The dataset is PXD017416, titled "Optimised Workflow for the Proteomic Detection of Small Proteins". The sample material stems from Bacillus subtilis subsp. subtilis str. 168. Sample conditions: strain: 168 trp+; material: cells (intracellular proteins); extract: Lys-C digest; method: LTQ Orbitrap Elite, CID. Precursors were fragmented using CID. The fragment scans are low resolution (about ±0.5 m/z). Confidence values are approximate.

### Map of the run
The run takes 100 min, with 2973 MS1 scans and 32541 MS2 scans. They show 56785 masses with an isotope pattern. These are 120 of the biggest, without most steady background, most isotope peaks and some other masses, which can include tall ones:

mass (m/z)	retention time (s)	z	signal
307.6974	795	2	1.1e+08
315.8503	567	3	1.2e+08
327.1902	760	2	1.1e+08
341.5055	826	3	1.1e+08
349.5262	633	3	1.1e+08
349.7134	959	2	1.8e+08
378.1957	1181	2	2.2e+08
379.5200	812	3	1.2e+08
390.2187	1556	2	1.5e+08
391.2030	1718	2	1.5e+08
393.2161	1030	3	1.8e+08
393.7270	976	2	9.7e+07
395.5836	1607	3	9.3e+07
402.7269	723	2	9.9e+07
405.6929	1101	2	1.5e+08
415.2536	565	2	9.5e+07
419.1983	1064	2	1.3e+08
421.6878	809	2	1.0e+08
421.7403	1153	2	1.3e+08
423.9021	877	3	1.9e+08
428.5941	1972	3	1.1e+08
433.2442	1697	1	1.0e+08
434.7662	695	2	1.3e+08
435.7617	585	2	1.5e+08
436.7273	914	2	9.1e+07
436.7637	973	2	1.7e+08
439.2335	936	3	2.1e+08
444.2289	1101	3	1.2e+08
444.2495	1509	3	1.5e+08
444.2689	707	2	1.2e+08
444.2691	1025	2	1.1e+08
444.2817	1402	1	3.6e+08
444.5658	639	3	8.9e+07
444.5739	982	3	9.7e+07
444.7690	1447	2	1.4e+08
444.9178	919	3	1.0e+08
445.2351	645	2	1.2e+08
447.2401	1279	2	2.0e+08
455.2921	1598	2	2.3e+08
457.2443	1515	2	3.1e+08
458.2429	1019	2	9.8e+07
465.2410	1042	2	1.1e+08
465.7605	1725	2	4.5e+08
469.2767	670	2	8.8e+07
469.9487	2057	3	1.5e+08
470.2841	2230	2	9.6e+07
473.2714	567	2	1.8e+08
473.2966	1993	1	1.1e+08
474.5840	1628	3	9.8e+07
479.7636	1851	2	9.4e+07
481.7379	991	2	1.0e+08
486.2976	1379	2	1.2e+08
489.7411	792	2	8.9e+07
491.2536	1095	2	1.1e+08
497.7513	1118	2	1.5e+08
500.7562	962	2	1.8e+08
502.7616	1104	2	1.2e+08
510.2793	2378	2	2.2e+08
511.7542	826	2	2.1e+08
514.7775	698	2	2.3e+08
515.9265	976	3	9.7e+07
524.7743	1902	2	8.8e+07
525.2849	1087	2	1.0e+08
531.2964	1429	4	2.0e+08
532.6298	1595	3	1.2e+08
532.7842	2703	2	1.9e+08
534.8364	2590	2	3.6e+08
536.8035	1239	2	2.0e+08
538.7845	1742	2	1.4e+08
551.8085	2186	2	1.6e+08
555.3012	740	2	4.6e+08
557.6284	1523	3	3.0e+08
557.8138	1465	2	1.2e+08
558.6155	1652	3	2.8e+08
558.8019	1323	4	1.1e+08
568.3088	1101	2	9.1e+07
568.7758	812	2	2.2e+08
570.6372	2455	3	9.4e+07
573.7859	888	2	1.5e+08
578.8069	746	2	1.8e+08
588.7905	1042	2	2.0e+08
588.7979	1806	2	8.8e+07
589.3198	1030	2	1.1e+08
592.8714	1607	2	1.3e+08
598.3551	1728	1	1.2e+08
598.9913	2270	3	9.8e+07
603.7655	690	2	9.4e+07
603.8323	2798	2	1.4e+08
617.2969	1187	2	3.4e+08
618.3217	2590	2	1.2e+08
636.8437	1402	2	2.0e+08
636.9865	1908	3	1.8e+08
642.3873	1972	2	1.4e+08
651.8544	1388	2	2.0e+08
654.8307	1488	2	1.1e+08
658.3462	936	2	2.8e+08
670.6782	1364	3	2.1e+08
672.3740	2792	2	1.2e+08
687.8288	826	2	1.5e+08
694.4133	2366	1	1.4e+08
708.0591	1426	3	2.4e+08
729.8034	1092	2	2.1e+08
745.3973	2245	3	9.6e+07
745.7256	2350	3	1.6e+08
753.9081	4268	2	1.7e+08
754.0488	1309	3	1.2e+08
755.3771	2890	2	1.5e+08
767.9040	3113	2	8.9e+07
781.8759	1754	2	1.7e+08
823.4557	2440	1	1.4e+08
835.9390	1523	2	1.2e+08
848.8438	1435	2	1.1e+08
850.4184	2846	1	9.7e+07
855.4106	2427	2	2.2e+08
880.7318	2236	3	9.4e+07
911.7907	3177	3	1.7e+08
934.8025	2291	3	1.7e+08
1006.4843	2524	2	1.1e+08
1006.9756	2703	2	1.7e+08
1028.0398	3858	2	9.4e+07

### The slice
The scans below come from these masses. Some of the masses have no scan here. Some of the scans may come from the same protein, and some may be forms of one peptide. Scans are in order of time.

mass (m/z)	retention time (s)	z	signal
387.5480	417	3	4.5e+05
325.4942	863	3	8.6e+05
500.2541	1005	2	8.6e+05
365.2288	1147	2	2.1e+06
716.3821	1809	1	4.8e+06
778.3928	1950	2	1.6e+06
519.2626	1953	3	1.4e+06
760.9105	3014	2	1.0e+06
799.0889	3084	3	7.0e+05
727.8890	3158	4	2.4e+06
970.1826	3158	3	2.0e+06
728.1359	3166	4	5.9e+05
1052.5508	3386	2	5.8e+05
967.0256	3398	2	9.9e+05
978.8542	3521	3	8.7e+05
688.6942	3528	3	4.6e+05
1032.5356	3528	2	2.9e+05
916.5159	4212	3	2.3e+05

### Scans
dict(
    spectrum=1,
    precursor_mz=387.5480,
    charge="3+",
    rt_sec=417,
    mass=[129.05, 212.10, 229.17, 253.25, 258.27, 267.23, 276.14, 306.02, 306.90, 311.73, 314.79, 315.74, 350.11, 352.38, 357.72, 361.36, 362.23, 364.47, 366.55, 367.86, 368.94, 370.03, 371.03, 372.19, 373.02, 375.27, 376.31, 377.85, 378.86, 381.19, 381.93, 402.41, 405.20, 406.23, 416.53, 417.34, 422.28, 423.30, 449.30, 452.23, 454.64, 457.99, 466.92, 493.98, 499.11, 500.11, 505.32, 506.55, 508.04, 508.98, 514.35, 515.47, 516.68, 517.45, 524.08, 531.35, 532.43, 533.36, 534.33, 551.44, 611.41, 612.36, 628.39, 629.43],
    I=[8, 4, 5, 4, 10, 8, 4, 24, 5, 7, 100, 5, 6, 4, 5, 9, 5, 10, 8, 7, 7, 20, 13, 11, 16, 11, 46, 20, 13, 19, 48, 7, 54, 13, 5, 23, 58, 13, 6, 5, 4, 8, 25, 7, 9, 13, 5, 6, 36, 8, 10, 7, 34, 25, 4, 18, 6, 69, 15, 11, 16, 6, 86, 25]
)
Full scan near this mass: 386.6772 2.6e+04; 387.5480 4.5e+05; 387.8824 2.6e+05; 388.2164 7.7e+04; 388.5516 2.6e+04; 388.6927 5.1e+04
Matched peaks:
417.34,y3 +NRK
531.35,y4 +N
628.39,y5 +P
314.79,y5²⁺
405.20,b3 +RTF
533.36,b4 +Q
267.23,b4²⁺
373.02,b6²⁺ +PN
508.04,b8²⁺ +NR
514.35,y4-NH3
611.41,y5-NH3
258.27,b2 or b4-H2O²⁺
381.93,prec-H2O³⁺
406.23,b3+i
532.43,y4+i
534.33,b4+i
629.43,y5+i
Candidate sequences:
#1 RTFQPNNRK	very high, 99%
Source protein: Large ribosomal subunit protein bL34 (rpmH, P05647)

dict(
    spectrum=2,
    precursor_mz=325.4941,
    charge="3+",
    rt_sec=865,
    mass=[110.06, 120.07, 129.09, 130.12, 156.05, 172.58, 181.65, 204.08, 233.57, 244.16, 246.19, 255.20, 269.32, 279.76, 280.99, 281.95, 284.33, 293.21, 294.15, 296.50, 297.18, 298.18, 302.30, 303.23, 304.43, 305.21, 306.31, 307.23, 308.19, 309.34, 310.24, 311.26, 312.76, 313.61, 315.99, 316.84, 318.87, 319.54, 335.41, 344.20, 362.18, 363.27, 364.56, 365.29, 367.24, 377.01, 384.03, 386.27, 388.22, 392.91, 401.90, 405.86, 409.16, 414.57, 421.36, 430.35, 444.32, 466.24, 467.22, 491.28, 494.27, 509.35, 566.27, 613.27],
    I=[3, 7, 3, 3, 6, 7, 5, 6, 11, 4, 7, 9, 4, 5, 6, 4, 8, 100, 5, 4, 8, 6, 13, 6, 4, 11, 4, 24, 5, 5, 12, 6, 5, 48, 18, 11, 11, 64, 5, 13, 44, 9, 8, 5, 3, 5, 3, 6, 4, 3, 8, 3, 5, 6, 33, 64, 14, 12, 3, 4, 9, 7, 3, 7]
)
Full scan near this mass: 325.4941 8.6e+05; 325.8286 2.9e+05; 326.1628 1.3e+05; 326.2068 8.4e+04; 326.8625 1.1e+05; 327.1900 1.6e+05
Matched peaks:
204.08,y2 +GK
305.21,y3 +T
362.18,y4 +G
509.35,y5 +F
255.20,y5²⁺
566.27,y6 +G
430.35,y9²⁺ +GHV
310.24,b3 +N[Deamidated]GH
409.16,b4 +V
466.24,b5 +G
233.57,b5²⁺
613.27,b6 +F
307.23,b6²⁺
129.09,y1-H2O
130.12,y1-NH3
344.20,y4-H2O
421.36,y9-H2O²⁺
319.54,prec-H2O³⁺
110.06,immonium H
120.07,immonium F
363.27,y4+i
467.22,b5+i
Candidate sequences:
#1 N[Deamidated]GHVGFGTGK	high, 95%
Source protein: Small ribosomal subunit protein uS5 (rpsE, P21467)

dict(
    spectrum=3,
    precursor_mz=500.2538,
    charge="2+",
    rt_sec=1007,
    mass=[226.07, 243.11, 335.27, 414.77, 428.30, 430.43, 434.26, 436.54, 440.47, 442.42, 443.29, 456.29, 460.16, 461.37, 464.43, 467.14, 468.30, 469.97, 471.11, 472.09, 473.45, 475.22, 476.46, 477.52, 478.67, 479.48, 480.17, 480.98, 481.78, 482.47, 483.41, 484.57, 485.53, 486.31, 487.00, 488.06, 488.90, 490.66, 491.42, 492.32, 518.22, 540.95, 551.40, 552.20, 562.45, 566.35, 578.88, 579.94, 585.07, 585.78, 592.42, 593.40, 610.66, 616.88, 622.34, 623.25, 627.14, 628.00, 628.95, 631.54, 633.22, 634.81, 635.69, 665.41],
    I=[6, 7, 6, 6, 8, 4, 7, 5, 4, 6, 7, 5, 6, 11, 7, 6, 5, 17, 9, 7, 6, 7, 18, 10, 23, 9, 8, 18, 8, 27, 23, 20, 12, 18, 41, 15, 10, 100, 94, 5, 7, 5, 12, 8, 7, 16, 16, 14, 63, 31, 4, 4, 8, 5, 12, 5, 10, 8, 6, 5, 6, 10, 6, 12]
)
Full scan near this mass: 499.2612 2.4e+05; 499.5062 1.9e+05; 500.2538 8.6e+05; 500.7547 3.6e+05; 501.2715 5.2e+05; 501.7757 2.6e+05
Matched peaks: -
Candidate sequences: no peptide assigned

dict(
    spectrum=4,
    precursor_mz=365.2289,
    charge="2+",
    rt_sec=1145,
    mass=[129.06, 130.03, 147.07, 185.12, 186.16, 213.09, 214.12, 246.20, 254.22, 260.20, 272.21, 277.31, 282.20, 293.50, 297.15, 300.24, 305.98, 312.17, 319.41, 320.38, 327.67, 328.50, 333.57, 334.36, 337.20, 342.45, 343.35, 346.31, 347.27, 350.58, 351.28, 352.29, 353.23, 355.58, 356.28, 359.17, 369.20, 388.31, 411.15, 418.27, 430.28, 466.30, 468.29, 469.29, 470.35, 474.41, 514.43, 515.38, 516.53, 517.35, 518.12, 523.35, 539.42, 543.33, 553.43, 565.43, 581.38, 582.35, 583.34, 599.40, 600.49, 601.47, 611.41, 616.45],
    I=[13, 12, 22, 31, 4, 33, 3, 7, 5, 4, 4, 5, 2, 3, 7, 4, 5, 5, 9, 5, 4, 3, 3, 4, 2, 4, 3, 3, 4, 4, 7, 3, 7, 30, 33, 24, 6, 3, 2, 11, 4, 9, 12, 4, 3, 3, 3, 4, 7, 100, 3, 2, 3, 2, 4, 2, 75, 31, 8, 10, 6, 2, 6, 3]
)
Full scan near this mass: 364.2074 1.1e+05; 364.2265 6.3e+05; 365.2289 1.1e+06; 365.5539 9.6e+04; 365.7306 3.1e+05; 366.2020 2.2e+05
Matched peaks:
147.07,y1 +K
418.27,y4 +VGD
517.35,y5 +V
616.45,y6 +V
213.09,b2 +LV
312.17,b3 +V
468.29,b5 +VG
129.06,y1-H2O
599.40,y6-NH3
565.43,b6-H2O
185.12,a2
356.28,prec-H2O²⁺
469.29,b5+i
Candidate sequences:
#1 LVVVGDK	very high, 99%
Source protein: Small ribosomal subunit protein uS5 (rpsE, P21467)

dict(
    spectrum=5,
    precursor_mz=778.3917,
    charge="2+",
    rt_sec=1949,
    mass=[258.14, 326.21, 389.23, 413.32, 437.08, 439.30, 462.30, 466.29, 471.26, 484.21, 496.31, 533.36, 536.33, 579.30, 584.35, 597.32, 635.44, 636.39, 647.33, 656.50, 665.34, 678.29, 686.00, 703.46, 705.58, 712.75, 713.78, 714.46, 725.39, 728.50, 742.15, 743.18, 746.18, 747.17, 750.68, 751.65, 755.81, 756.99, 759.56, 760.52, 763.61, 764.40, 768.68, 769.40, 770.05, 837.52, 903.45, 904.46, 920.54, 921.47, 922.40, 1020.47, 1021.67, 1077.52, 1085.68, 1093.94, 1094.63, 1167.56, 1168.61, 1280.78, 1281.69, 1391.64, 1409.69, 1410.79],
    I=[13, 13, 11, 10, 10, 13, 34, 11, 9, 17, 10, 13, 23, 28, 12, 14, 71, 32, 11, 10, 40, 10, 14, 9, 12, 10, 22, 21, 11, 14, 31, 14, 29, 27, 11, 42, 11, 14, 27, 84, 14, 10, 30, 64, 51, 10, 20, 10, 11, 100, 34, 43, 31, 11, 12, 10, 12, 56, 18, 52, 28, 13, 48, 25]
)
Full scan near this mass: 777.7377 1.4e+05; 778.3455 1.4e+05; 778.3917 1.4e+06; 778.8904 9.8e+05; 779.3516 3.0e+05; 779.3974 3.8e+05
Matched peaks:
389.23,y3 +LEK
536.33,y4 +F
635.44,y5 +V
837.52,y7 +SD
1085.68,y9 +FT
678.29,y11²⁺ +NR
471.26,b4
921.47,b8
1020.47,b9 +V
1167.56,b10 +F
584.35,b10²⁺
1280.78,b11 +L
1409.69,b12 +E
258.14,y2-H2O
920.54,y8-H2O
903.45,b8-H2O
1391.64,b12-H2O
769.40,prec-H2O²⁺
636.39,y5+i
904.46,b8-H2O+i
922.40,b8+i
1168.61,b10+i
1281.69,b11+i
1410.79,b12+i
Candidate sequences:
#1 EANRFTSDVFLEK	very high, 99%
Source protein: HPr-like protein Crh (crh, O06976)

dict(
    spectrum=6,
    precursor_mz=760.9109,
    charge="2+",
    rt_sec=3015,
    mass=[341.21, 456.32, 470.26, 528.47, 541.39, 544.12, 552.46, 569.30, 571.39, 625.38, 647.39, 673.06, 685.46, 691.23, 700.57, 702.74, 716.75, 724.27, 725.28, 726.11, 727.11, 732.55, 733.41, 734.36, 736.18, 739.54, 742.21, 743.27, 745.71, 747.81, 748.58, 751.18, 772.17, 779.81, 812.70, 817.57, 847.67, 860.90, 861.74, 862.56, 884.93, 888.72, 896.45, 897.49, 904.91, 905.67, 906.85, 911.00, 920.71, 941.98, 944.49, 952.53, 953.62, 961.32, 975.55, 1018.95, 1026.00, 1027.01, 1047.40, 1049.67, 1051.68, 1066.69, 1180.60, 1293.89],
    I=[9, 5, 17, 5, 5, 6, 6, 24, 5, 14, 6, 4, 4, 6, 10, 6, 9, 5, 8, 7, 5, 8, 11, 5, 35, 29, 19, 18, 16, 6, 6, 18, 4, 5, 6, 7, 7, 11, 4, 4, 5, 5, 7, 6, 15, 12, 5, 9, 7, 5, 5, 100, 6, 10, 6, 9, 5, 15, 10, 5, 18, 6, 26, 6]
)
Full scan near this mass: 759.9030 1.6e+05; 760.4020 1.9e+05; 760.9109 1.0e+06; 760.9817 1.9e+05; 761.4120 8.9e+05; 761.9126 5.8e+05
Matched peaks:
625.38,y6
952.53,y9 +PMV
1051.68,y10 +V
1180.60,y11 +E
647.39,y12²⁺ +I
341.21,b3 +NLI
470.26,b4 +E
569.30,b5 +V
896.45,b8 +PMV
541.39,a5
Candidate sequences:
#1 NLIEVPMVGTTIPH	very high, 99%
Source protein: Small ribosomal subunit protein uS5 (rpsE, P21467)

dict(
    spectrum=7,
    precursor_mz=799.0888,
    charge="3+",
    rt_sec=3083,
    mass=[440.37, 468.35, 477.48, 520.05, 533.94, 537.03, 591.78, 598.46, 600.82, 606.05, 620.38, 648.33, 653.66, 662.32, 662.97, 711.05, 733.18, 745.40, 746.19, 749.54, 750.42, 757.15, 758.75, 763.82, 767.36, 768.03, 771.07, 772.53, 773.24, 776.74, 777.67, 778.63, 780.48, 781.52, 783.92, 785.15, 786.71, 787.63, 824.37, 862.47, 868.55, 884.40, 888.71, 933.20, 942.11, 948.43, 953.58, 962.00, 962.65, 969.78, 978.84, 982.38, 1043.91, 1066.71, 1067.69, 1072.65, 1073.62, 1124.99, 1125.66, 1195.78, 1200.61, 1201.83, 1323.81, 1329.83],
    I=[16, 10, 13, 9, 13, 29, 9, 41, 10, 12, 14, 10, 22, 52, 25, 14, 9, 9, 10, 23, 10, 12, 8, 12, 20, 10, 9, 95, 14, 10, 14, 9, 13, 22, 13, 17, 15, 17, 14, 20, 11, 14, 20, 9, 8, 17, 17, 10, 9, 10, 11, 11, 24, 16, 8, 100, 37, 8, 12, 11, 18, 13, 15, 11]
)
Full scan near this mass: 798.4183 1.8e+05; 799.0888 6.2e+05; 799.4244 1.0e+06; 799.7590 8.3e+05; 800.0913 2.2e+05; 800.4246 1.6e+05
Matched peaks:
620.38,y4
749.54,y5 +E
862.47,y6 +I
1072.65,y8 +PI
1200.61,y9 +Q
1329.83,y10 +E
786.71,y12²⁺ +EL
978.84,y16²⁺
440.37,b4
953.58,b9
477.48,b9²⁺
1066.71,b10 +L
533.94,b10²⁺
1195.78,b11 +E
598.46,b11²⁺
1323.81,b12 +Q
662.32,b12²⁺
711.05,b13²⁺ +P
888.71,b16²⁺ +IIE
962.00,b17²⁺ +F
1043.91,b18²⁺ +Y
824.37,b15²⁺ or b8
750.42,y5+i
1067.69,b10+i
1073.62,y8+i
Candidate sequences:
#1 RLGIPEGTELEQPIIEFYYK	very high, 99%
Source protein: Phosphoribosylaminoimidazole-succinocarboxamide synthase (purC, P12046)

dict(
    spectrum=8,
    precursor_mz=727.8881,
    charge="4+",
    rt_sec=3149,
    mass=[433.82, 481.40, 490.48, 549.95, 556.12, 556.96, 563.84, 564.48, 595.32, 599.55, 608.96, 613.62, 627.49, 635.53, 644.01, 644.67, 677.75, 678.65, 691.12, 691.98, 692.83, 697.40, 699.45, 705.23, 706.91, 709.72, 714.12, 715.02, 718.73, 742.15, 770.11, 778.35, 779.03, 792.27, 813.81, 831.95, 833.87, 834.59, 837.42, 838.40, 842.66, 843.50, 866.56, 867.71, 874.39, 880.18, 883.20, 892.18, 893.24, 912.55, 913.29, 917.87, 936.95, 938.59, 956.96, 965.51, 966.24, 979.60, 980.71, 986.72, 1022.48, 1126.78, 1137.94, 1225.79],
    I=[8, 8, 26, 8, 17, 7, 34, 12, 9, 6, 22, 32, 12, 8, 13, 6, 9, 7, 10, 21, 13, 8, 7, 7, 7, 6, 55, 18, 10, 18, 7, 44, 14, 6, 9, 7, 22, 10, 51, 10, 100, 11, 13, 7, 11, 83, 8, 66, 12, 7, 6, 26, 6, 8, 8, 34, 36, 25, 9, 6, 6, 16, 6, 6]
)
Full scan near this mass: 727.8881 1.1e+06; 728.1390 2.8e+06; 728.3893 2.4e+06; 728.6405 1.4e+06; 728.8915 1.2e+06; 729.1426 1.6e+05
Matched peaks:
635.53,y5
837.42,y7 +SD
938.59,y8 +T
714.12,y12²⁺
778.35,y13²⁺ +E
842.66,y14²⁺ +Q
892.18,y15²⁺ +V
595.32,y15³⁺
965.51,y16²⁺ +F
813.81,y21³⁺
880.18,y23³⁺ +QA
917.87,y24³⁺ +L
627.49,b6
866.56,b9 +PAA
433.82,b9²⁺
979.60,b10 +L
490.48,b10²⁺
1126.78,b11 +F
563.84,b11²⁺
1225.79,b12 +V
613.62,b12²⁺
677.75,b13²⁺ +Q
742.15,b14²⁺ +E
834.59,b16²⁺ +AN
912.55,b17²⁺ +R
608.96,b17³⁺
1137.94,b21²⁺
838.40,y7+i
867.71,b9+i
980.71,b10+i
Candidate sequences:
#1 TGLQARPAALFVQEANRFTSDVFLEK	very high, 99%
Source protein: HPr-like protein Crh (crh, O06976)

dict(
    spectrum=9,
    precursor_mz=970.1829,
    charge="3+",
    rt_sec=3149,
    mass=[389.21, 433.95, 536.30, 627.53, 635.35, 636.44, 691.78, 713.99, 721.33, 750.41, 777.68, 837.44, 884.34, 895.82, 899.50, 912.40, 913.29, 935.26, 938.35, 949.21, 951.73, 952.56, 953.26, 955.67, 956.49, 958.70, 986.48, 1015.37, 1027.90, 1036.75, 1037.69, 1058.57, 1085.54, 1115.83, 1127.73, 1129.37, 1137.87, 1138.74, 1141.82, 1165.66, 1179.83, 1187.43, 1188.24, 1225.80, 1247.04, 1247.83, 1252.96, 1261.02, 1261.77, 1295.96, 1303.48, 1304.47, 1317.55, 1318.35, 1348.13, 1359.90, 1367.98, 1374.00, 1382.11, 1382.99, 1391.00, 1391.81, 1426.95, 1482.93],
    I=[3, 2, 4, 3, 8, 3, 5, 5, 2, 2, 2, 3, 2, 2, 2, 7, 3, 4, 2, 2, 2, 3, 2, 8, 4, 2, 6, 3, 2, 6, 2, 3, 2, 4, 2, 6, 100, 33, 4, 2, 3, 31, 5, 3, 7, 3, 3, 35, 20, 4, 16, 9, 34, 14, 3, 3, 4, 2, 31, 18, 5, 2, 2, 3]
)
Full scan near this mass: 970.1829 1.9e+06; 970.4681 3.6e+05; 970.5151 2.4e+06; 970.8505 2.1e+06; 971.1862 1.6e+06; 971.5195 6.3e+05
The same neutral mass as scan 8, in a different charge state and at about the same time. The peaks in common include that scan's b6, b12, b17²⁺, b21²⁺, y5, y7 and y12²⁺.
Matched peaks:
389.21,y3 +LEK
536.30,y4 +F
635.35,y5 +V
750.41,y6 +D
837.44,y7 +S
1085.54,y9 +FT
713.99,y12²⁺ +ANR
1141.82,y20²⁺
627.53,b6
1225.80,b12
1482.93,b14 +QE
912.40,b17²⁺ +ANR
1036.75,b19²⁺ +FT
1137.87,b21²⁺ +SD
1187.43,b22²⁺ +V
1261.02,b23²⁺ +F
1317.55,b24²⁺ +L
1382.11,b25²⁺ +E
636.44,y5+i
Candidate sequences:
#1 TGLQARPAALFVQEANRFTSDVFLEK	very high, 99%
Source protein: HPr-like protein Crh (crh, O06976)

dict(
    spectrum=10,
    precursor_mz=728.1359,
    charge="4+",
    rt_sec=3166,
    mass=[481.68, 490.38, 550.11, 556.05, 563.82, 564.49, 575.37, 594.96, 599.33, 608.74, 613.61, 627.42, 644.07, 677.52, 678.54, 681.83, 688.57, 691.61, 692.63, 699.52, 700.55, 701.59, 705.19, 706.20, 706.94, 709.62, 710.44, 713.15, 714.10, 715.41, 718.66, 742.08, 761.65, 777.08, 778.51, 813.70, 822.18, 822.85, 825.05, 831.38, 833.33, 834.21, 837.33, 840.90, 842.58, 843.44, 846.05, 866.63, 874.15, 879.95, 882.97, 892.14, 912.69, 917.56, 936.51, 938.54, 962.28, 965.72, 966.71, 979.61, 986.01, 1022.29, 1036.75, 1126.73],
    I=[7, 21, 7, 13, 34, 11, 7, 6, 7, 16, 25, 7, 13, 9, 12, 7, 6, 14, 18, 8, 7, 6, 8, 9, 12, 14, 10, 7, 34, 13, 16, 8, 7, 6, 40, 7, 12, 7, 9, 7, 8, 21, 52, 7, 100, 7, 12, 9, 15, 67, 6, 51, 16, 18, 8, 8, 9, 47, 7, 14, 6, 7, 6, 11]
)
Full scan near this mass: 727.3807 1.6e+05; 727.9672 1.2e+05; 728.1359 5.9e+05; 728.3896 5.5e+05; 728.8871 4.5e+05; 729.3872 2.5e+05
Matched peaks:
837.33,y7
938.54,y8 +T
678.54,y11²⁺ +NRF
714.10,y12²⁺ +A
778.51,y13²⁺ +E
842.58,y14²⁺ +Q
892.14,y15²⁺ +V
965.72,y16²⁺ +F
1022.29,y17²⁺ +L
879.95,y23³⁺
627.42,b6
866.63,b9 +PAA
979.61,b10 +L
490.38,b10²⁺
1126.73,b11 +F
563.82,b11²⁺
613.61,b12²⁺ +V
677.52,b13²⁺ +Q
742.08,b14²⁺ +E
912.69,b17²⁺ +ANR
986.01,b18²⁺ +F
1036.75,b19²⁺ +T
691.61,b19³⁺
Candidate sequences:
#1 TGLQARPAALFVQEANRFTSDVFLEK at M+1	high, 85%
Source protein: HPr-like protein Crh (crh, O06976)

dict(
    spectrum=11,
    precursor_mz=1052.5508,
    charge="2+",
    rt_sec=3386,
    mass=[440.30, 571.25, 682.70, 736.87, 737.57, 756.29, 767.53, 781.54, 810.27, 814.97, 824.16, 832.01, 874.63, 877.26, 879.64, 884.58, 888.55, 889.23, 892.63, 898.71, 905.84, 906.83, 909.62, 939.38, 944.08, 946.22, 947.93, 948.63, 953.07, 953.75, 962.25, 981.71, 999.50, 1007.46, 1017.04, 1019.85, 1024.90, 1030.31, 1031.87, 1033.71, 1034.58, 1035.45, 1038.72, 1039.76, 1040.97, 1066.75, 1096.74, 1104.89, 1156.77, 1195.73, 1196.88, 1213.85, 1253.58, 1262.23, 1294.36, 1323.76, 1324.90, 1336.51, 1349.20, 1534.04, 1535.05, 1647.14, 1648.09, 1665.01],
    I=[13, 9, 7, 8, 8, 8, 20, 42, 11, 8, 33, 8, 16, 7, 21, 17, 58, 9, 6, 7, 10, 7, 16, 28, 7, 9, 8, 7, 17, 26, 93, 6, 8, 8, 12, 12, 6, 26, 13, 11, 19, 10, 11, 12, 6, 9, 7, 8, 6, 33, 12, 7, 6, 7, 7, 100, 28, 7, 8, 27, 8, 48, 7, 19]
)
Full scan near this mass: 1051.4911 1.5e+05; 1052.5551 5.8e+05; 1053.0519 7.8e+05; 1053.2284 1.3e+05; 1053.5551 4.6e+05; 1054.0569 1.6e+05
Relative to scan 7, this peptide measures about 291.16 Da lighter. The peaks in common include scan 7's b9, b10, b11, b12, b16²⁺ and b17²⁺. Moved by the same mass: scan 7's y6 to 571.25 (y4 here), y8 to 781.54 (y6 here), y9 to 909.62 (y7 here), y10 to 1038.72 (y8 here).
Matched peaks:
571.25,y4
781.54,y6 +PI
909.62,y7 +Q
1038.72,y8 +E
1665.01,y14
953.75,b9
1066.75,b10 +L
1195.73,b11 +E
1323.76,b12 +Q
1534.04,b14 +PI
767.53,b14²⁺
1647.14,b15 +I
824.16,b15²⁺
888.55,b16²⁺ +E
962.25,b17²⁺ +F
892.63,y7-NH3
440.30,b4 or y3-H2O
1196.88,b11+i
1324.90,b12+i
1535.05,b14+i
1648.09,b15+i
Candidate sequences:
#1 RLGIPEGTELEQPIIEFY	very high, 99%
Source protein: Phosphoribosylaminoimidazole-succinocarboxamide synthase (purC, P12046)

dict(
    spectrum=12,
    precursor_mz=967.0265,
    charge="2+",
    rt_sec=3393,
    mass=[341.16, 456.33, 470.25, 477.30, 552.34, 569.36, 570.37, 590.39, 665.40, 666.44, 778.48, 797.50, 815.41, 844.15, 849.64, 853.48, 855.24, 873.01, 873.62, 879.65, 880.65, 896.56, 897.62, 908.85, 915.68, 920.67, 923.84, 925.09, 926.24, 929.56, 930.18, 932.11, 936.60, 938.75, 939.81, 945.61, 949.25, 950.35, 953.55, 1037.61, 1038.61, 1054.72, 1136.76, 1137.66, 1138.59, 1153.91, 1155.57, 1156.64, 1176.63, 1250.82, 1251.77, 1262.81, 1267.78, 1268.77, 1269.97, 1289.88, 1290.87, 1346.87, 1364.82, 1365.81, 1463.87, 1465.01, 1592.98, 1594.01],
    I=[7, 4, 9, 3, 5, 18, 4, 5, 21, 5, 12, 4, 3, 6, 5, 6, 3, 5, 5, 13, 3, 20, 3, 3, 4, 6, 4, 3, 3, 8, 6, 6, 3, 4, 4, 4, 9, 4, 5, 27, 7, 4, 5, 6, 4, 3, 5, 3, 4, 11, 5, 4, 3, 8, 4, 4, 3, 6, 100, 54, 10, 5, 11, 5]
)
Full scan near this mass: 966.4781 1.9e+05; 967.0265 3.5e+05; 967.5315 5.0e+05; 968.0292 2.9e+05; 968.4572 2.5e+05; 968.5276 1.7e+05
Compared with scan 6, the neutral mass is about 412.23 Da heavier. Recurring here: scan 6's b3, b4, b5 and b8. Moved by the same mass, divided by the ion's charge: scan 6's y6 to 1037.61 (y10 here), y9 to 1364.82 (y13 here), y10 to 1463.87 (y14 here), y11 to 1592.98 (y15 here), y12²⁺ to 853.48 (y16²⁺ here).
Matched peaks:
665.40,y6
778.48,y7 +I
879.65,y8 +T
1037.61,y10 +GT
1136.76,y11 +V
1267.78,y12 +M
1364.82,y13 +P
1463.87,y14 +V
1592.98,y15 +E
853.48,y16²⁺ +I
341.16,b3 +NLI
470.25,b4 +E
569.36,b5 +V
666.44,b6 +P
797.50,b7 +M
896.56,b8 +V
953.55,b9 +G
1054.72,b10 +T
1155.57,b11 +T
1268.77,b12 +I
1346.87,y13-H2O
552.34,b5-NH3
936.60,b9-NH3
1137.66,b11-H2O
1250.82,b12-H2O
570.37,b5+i
880.65,y8+i
897.62,b8+i
1038.61,y10+i
1156.64,b11+i
1269.97,b12+i
1465.01,y14+i
1594.01,y15+i
Candidate sequences:
#1 NLIEVPMVGTTIPHEIIG	very high, 99%
Source protein: Small ribosomal subunit protein uS5 (rpsE, P21467)

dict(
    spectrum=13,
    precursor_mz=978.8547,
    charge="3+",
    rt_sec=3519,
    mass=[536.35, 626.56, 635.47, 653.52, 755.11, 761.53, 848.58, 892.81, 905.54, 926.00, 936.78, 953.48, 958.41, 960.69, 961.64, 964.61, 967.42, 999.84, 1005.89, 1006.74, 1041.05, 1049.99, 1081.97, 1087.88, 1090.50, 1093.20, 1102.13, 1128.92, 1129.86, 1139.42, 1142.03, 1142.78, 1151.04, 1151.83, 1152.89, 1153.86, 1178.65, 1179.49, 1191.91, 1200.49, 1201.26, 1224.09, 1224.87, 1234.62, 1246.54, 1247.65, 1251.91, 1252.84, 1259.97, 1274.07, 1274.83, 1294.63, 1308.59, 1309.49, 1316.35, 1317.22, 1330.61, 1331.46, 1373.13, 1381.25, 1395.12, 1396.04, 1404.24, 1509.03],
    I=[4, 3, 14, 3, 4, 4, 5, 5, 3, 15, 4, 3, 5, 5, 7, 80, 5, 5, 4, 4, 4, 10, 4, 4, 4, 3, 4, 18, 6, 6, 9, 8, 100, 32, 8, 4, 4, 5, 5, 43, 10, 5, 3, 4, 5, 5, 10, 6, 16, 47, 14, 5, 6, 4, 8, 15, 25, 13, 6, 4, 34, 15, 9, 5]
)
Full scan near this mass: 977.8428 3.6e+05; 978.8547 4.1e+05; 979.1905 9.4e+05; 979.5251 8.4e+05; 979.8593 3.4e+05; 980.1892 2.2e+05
Against scan 9, the neutral mass is about 26.02 Da heavier. Shared peaks include scan 9's y4 and y5. Shifted by that mass, divided by the ion's charge: that scan's b6 to 653.52, b12 to 1251.91, b14 to 1509.03, b19²⁺ to 1049.99, b21²⁺ to 1151.04.
Matched peaks:
536.35,y4
635.47,y5 +V
1404.24,y25²⁺
653.52,b6
1005.89,b10
1251.91,b12 +FV
1509.03,b14 +QE
755.11,b14²⁺
926.00,b17²⁺ +ANR
1049.99,b19²⁺ +FT
1151.04,b21²⁺ +SD
1200.49,b22²⁺ +V
1274.07,b23²⁺ +F
1330.61,b24²⁺ +L
1395.12,b25²⁺ +E
1142.03,y20²⁺ or b21-H2O²⁺
1252.84,b12+i
Candidate sequences:
#1 [Delta:H(2)C(2)]-TGLQARPAALFVQEANRFTSDVFLEK	moderate, 75%
Source protein: HPr-like protein Crh (crh, O06976), if the peptide is right

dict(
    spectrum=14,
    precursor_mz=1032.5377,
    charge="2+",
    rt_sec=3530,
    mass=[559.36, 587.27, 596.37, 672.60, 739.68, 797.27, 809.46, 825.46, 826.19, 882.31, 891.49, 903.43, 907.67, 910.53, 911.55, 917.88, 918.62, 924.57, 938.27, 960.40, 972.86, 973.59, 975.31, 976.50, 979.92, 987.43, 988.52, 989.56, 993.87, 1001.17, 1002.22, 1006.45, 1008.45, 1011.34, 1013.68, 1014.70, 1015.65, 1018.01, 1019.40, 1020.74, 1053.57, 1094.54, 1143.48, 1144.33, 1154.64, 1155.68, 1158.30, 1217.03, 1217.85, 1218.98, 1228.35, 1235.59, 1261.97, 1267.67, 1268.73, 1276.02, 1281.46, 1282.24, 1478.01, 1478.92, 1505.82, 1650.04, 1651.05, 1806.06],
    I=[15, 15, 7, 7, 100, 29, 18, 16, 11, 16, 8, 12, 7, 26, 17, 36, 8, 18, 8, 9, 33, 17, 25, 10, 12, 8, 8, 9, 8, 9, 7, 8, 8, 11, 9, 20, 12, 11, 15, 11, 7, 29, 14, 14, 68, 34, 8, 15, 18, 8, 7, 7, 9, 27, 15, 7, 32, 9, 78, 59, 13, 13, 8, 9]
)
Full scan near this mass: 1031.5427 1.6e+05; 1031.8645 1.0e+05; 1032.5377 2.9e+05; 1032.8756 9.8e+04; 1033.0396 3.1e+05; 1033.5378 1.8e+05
Matched peaks:
559.36,y4
672.60,y5 +I
809.46,y6 +H
924.57,y7 +D
1053.57,y8 +E
1154.64,y9 +T
1267.67,y10 +I
1478.01,y12 +PL
739.68,y12²⁺
1650.04,y14 +GD
825.46,y14²⁺
917.88,y16²⁺ +AL
975.31,y17²⁺ +D
587.27,b6
910.53,b9 +PLI
1505.82,b14
797.27,b8 or y13²⁺
911.55,b9+i
1155.68,y9+i
1268.73,y10+i
1478.92,y12+i
1651.05,y14+i
Candidate sequences:
#1 DDALGDPLITEDHIWLLK	very high, 99%
Source protein: Phosphoribosylaminoimidazole-succinocarboxamide synthase (purC, P12046)

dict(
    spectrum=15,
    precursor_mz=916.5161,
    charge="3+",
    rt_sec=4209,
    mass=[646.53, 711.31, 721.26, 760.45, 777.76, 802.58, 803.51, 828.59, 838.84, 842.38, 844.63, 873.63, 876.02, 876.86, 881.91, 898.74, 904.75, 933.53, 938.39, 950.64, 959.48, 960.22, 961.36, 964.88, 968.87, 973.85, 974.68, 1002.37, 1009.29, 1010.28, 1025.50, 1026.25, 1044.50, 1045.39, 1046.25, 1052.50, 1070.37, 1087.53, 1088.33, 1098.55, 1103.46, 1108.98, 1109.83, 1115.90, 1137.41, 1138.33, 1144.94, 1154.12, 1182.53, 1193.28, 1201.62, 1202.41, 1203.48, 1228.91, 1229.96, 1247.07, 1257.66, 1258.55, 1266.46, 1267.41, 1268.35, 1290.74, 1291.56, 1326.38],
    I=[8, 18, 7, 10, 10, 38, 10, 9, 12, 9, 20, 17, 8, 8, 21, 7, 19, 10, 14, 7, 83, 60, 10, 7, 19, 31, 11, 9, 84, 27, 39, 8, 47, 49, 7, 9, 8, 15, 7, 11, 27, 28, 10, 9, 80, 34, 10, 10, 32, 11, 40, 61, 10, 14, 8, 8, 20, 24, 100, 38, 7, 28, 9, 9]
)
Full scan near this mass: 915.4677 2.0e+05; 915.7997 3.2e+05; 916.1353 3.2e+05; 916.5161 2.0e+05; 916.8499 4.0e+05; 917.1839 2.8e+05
Matched peaks:
802.58,y8
873.63,y9 +A
1228.91,y12 +LEL
876.02,y17²⁺
904.75,y18²⁺ +G
933.53,y19²⁺ +G
968.87,y20²⁺ +A
1025.50,y21²⁺ +I
1103.46,y23²⁺ +GV
1154.12,y24²⁺ +T
1182.53,y25²⁺ +G
1247.07,y26²⁺ +E
760.45,b17²⁺
938.39,b20²⁺ +LEL
973.85,b21²⁺ +A
1002.37,b22²⁺ +G
1201.62,b26²⁺
1257.66,b27²⁺ +L
1144.94,b25²⁺ or y24-H2O²⁺
803.51,y8+i
1229.96,y12+i
Candidate sequences:
#1 PASEGTGVIAGGPVRAVLELAGVADILSK	very high, 99%
Source protein: Small ribosomal subunit protein uS5 (rpsE, P21467)

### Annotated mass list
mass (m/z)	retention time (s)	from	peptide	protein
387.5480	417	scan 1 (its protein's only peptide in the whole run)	RTFQPNNRK	rpmH (rests on one peptide)
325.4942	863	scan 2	N[Deamidated]GHVGFGTGK	rpsE
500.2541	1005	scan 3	no label	-
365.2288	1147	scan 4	LVVVGDK	rpsE
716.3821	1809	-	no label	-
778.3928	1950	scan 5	EANRFTSDVFLEK	crh
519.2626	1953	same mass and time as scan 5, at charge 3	EANRFTSDVFLEK	crh
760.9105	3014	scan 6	NLIEVPMVGTTIPH	rpsE
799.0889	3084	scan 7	RLGIPEGTELEQPIIEFYYK	purC
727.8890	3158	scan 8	TGLQARPAALFVQEANRFTSDVFLEK	crh
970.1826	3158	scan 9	TGLQARPAALFVQEANRFTSDVFLEK	crh
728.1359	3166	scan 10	TGLQARPAALFVQEANRFTSDVFLEK at M+1	crh
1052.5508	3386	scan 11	RLGIPEGTELEQPIIEFY	purC
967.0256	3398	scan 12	NLIEVPMVGTTIPHEIIG	rpsE
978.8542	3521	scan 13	[Delta:H(2)C(2)]-TGLQARPAALFVQEANRFTSDVFLEK (uncertain)	crh, if the peptide is right
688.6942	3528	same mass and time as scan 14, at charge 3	DDALGDPLITEDHIWLLK	purC
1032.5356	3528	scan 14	DDALGDPLITEDHIWLLK	purC
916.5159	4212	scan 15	PASEGTGVIAGGPVRAVLELAGVADILSK	rpsE

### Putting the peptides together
- Scans 2, 4, 6, 12 and 15: 5 peptides of Small ribosomal subunit protein uS5 (rpsE, P21467). These scans cover residues 36-52, 70-87 and 98-126 of its 166 residues.
- Scans 5, 8, 9 and 10: 2 peptides of HPr-like protein Crh (crh, O06976). These scans cover residues 12-37 of its 85 residues. Scan 13 may belong here too.
- Scans 7, 11 and 14: 3 peptides of Phosphoribosylaminoimidazole-succinocarboxamide synthase (purC, P12046). These scans cover residues 106-143 of its 241 residues.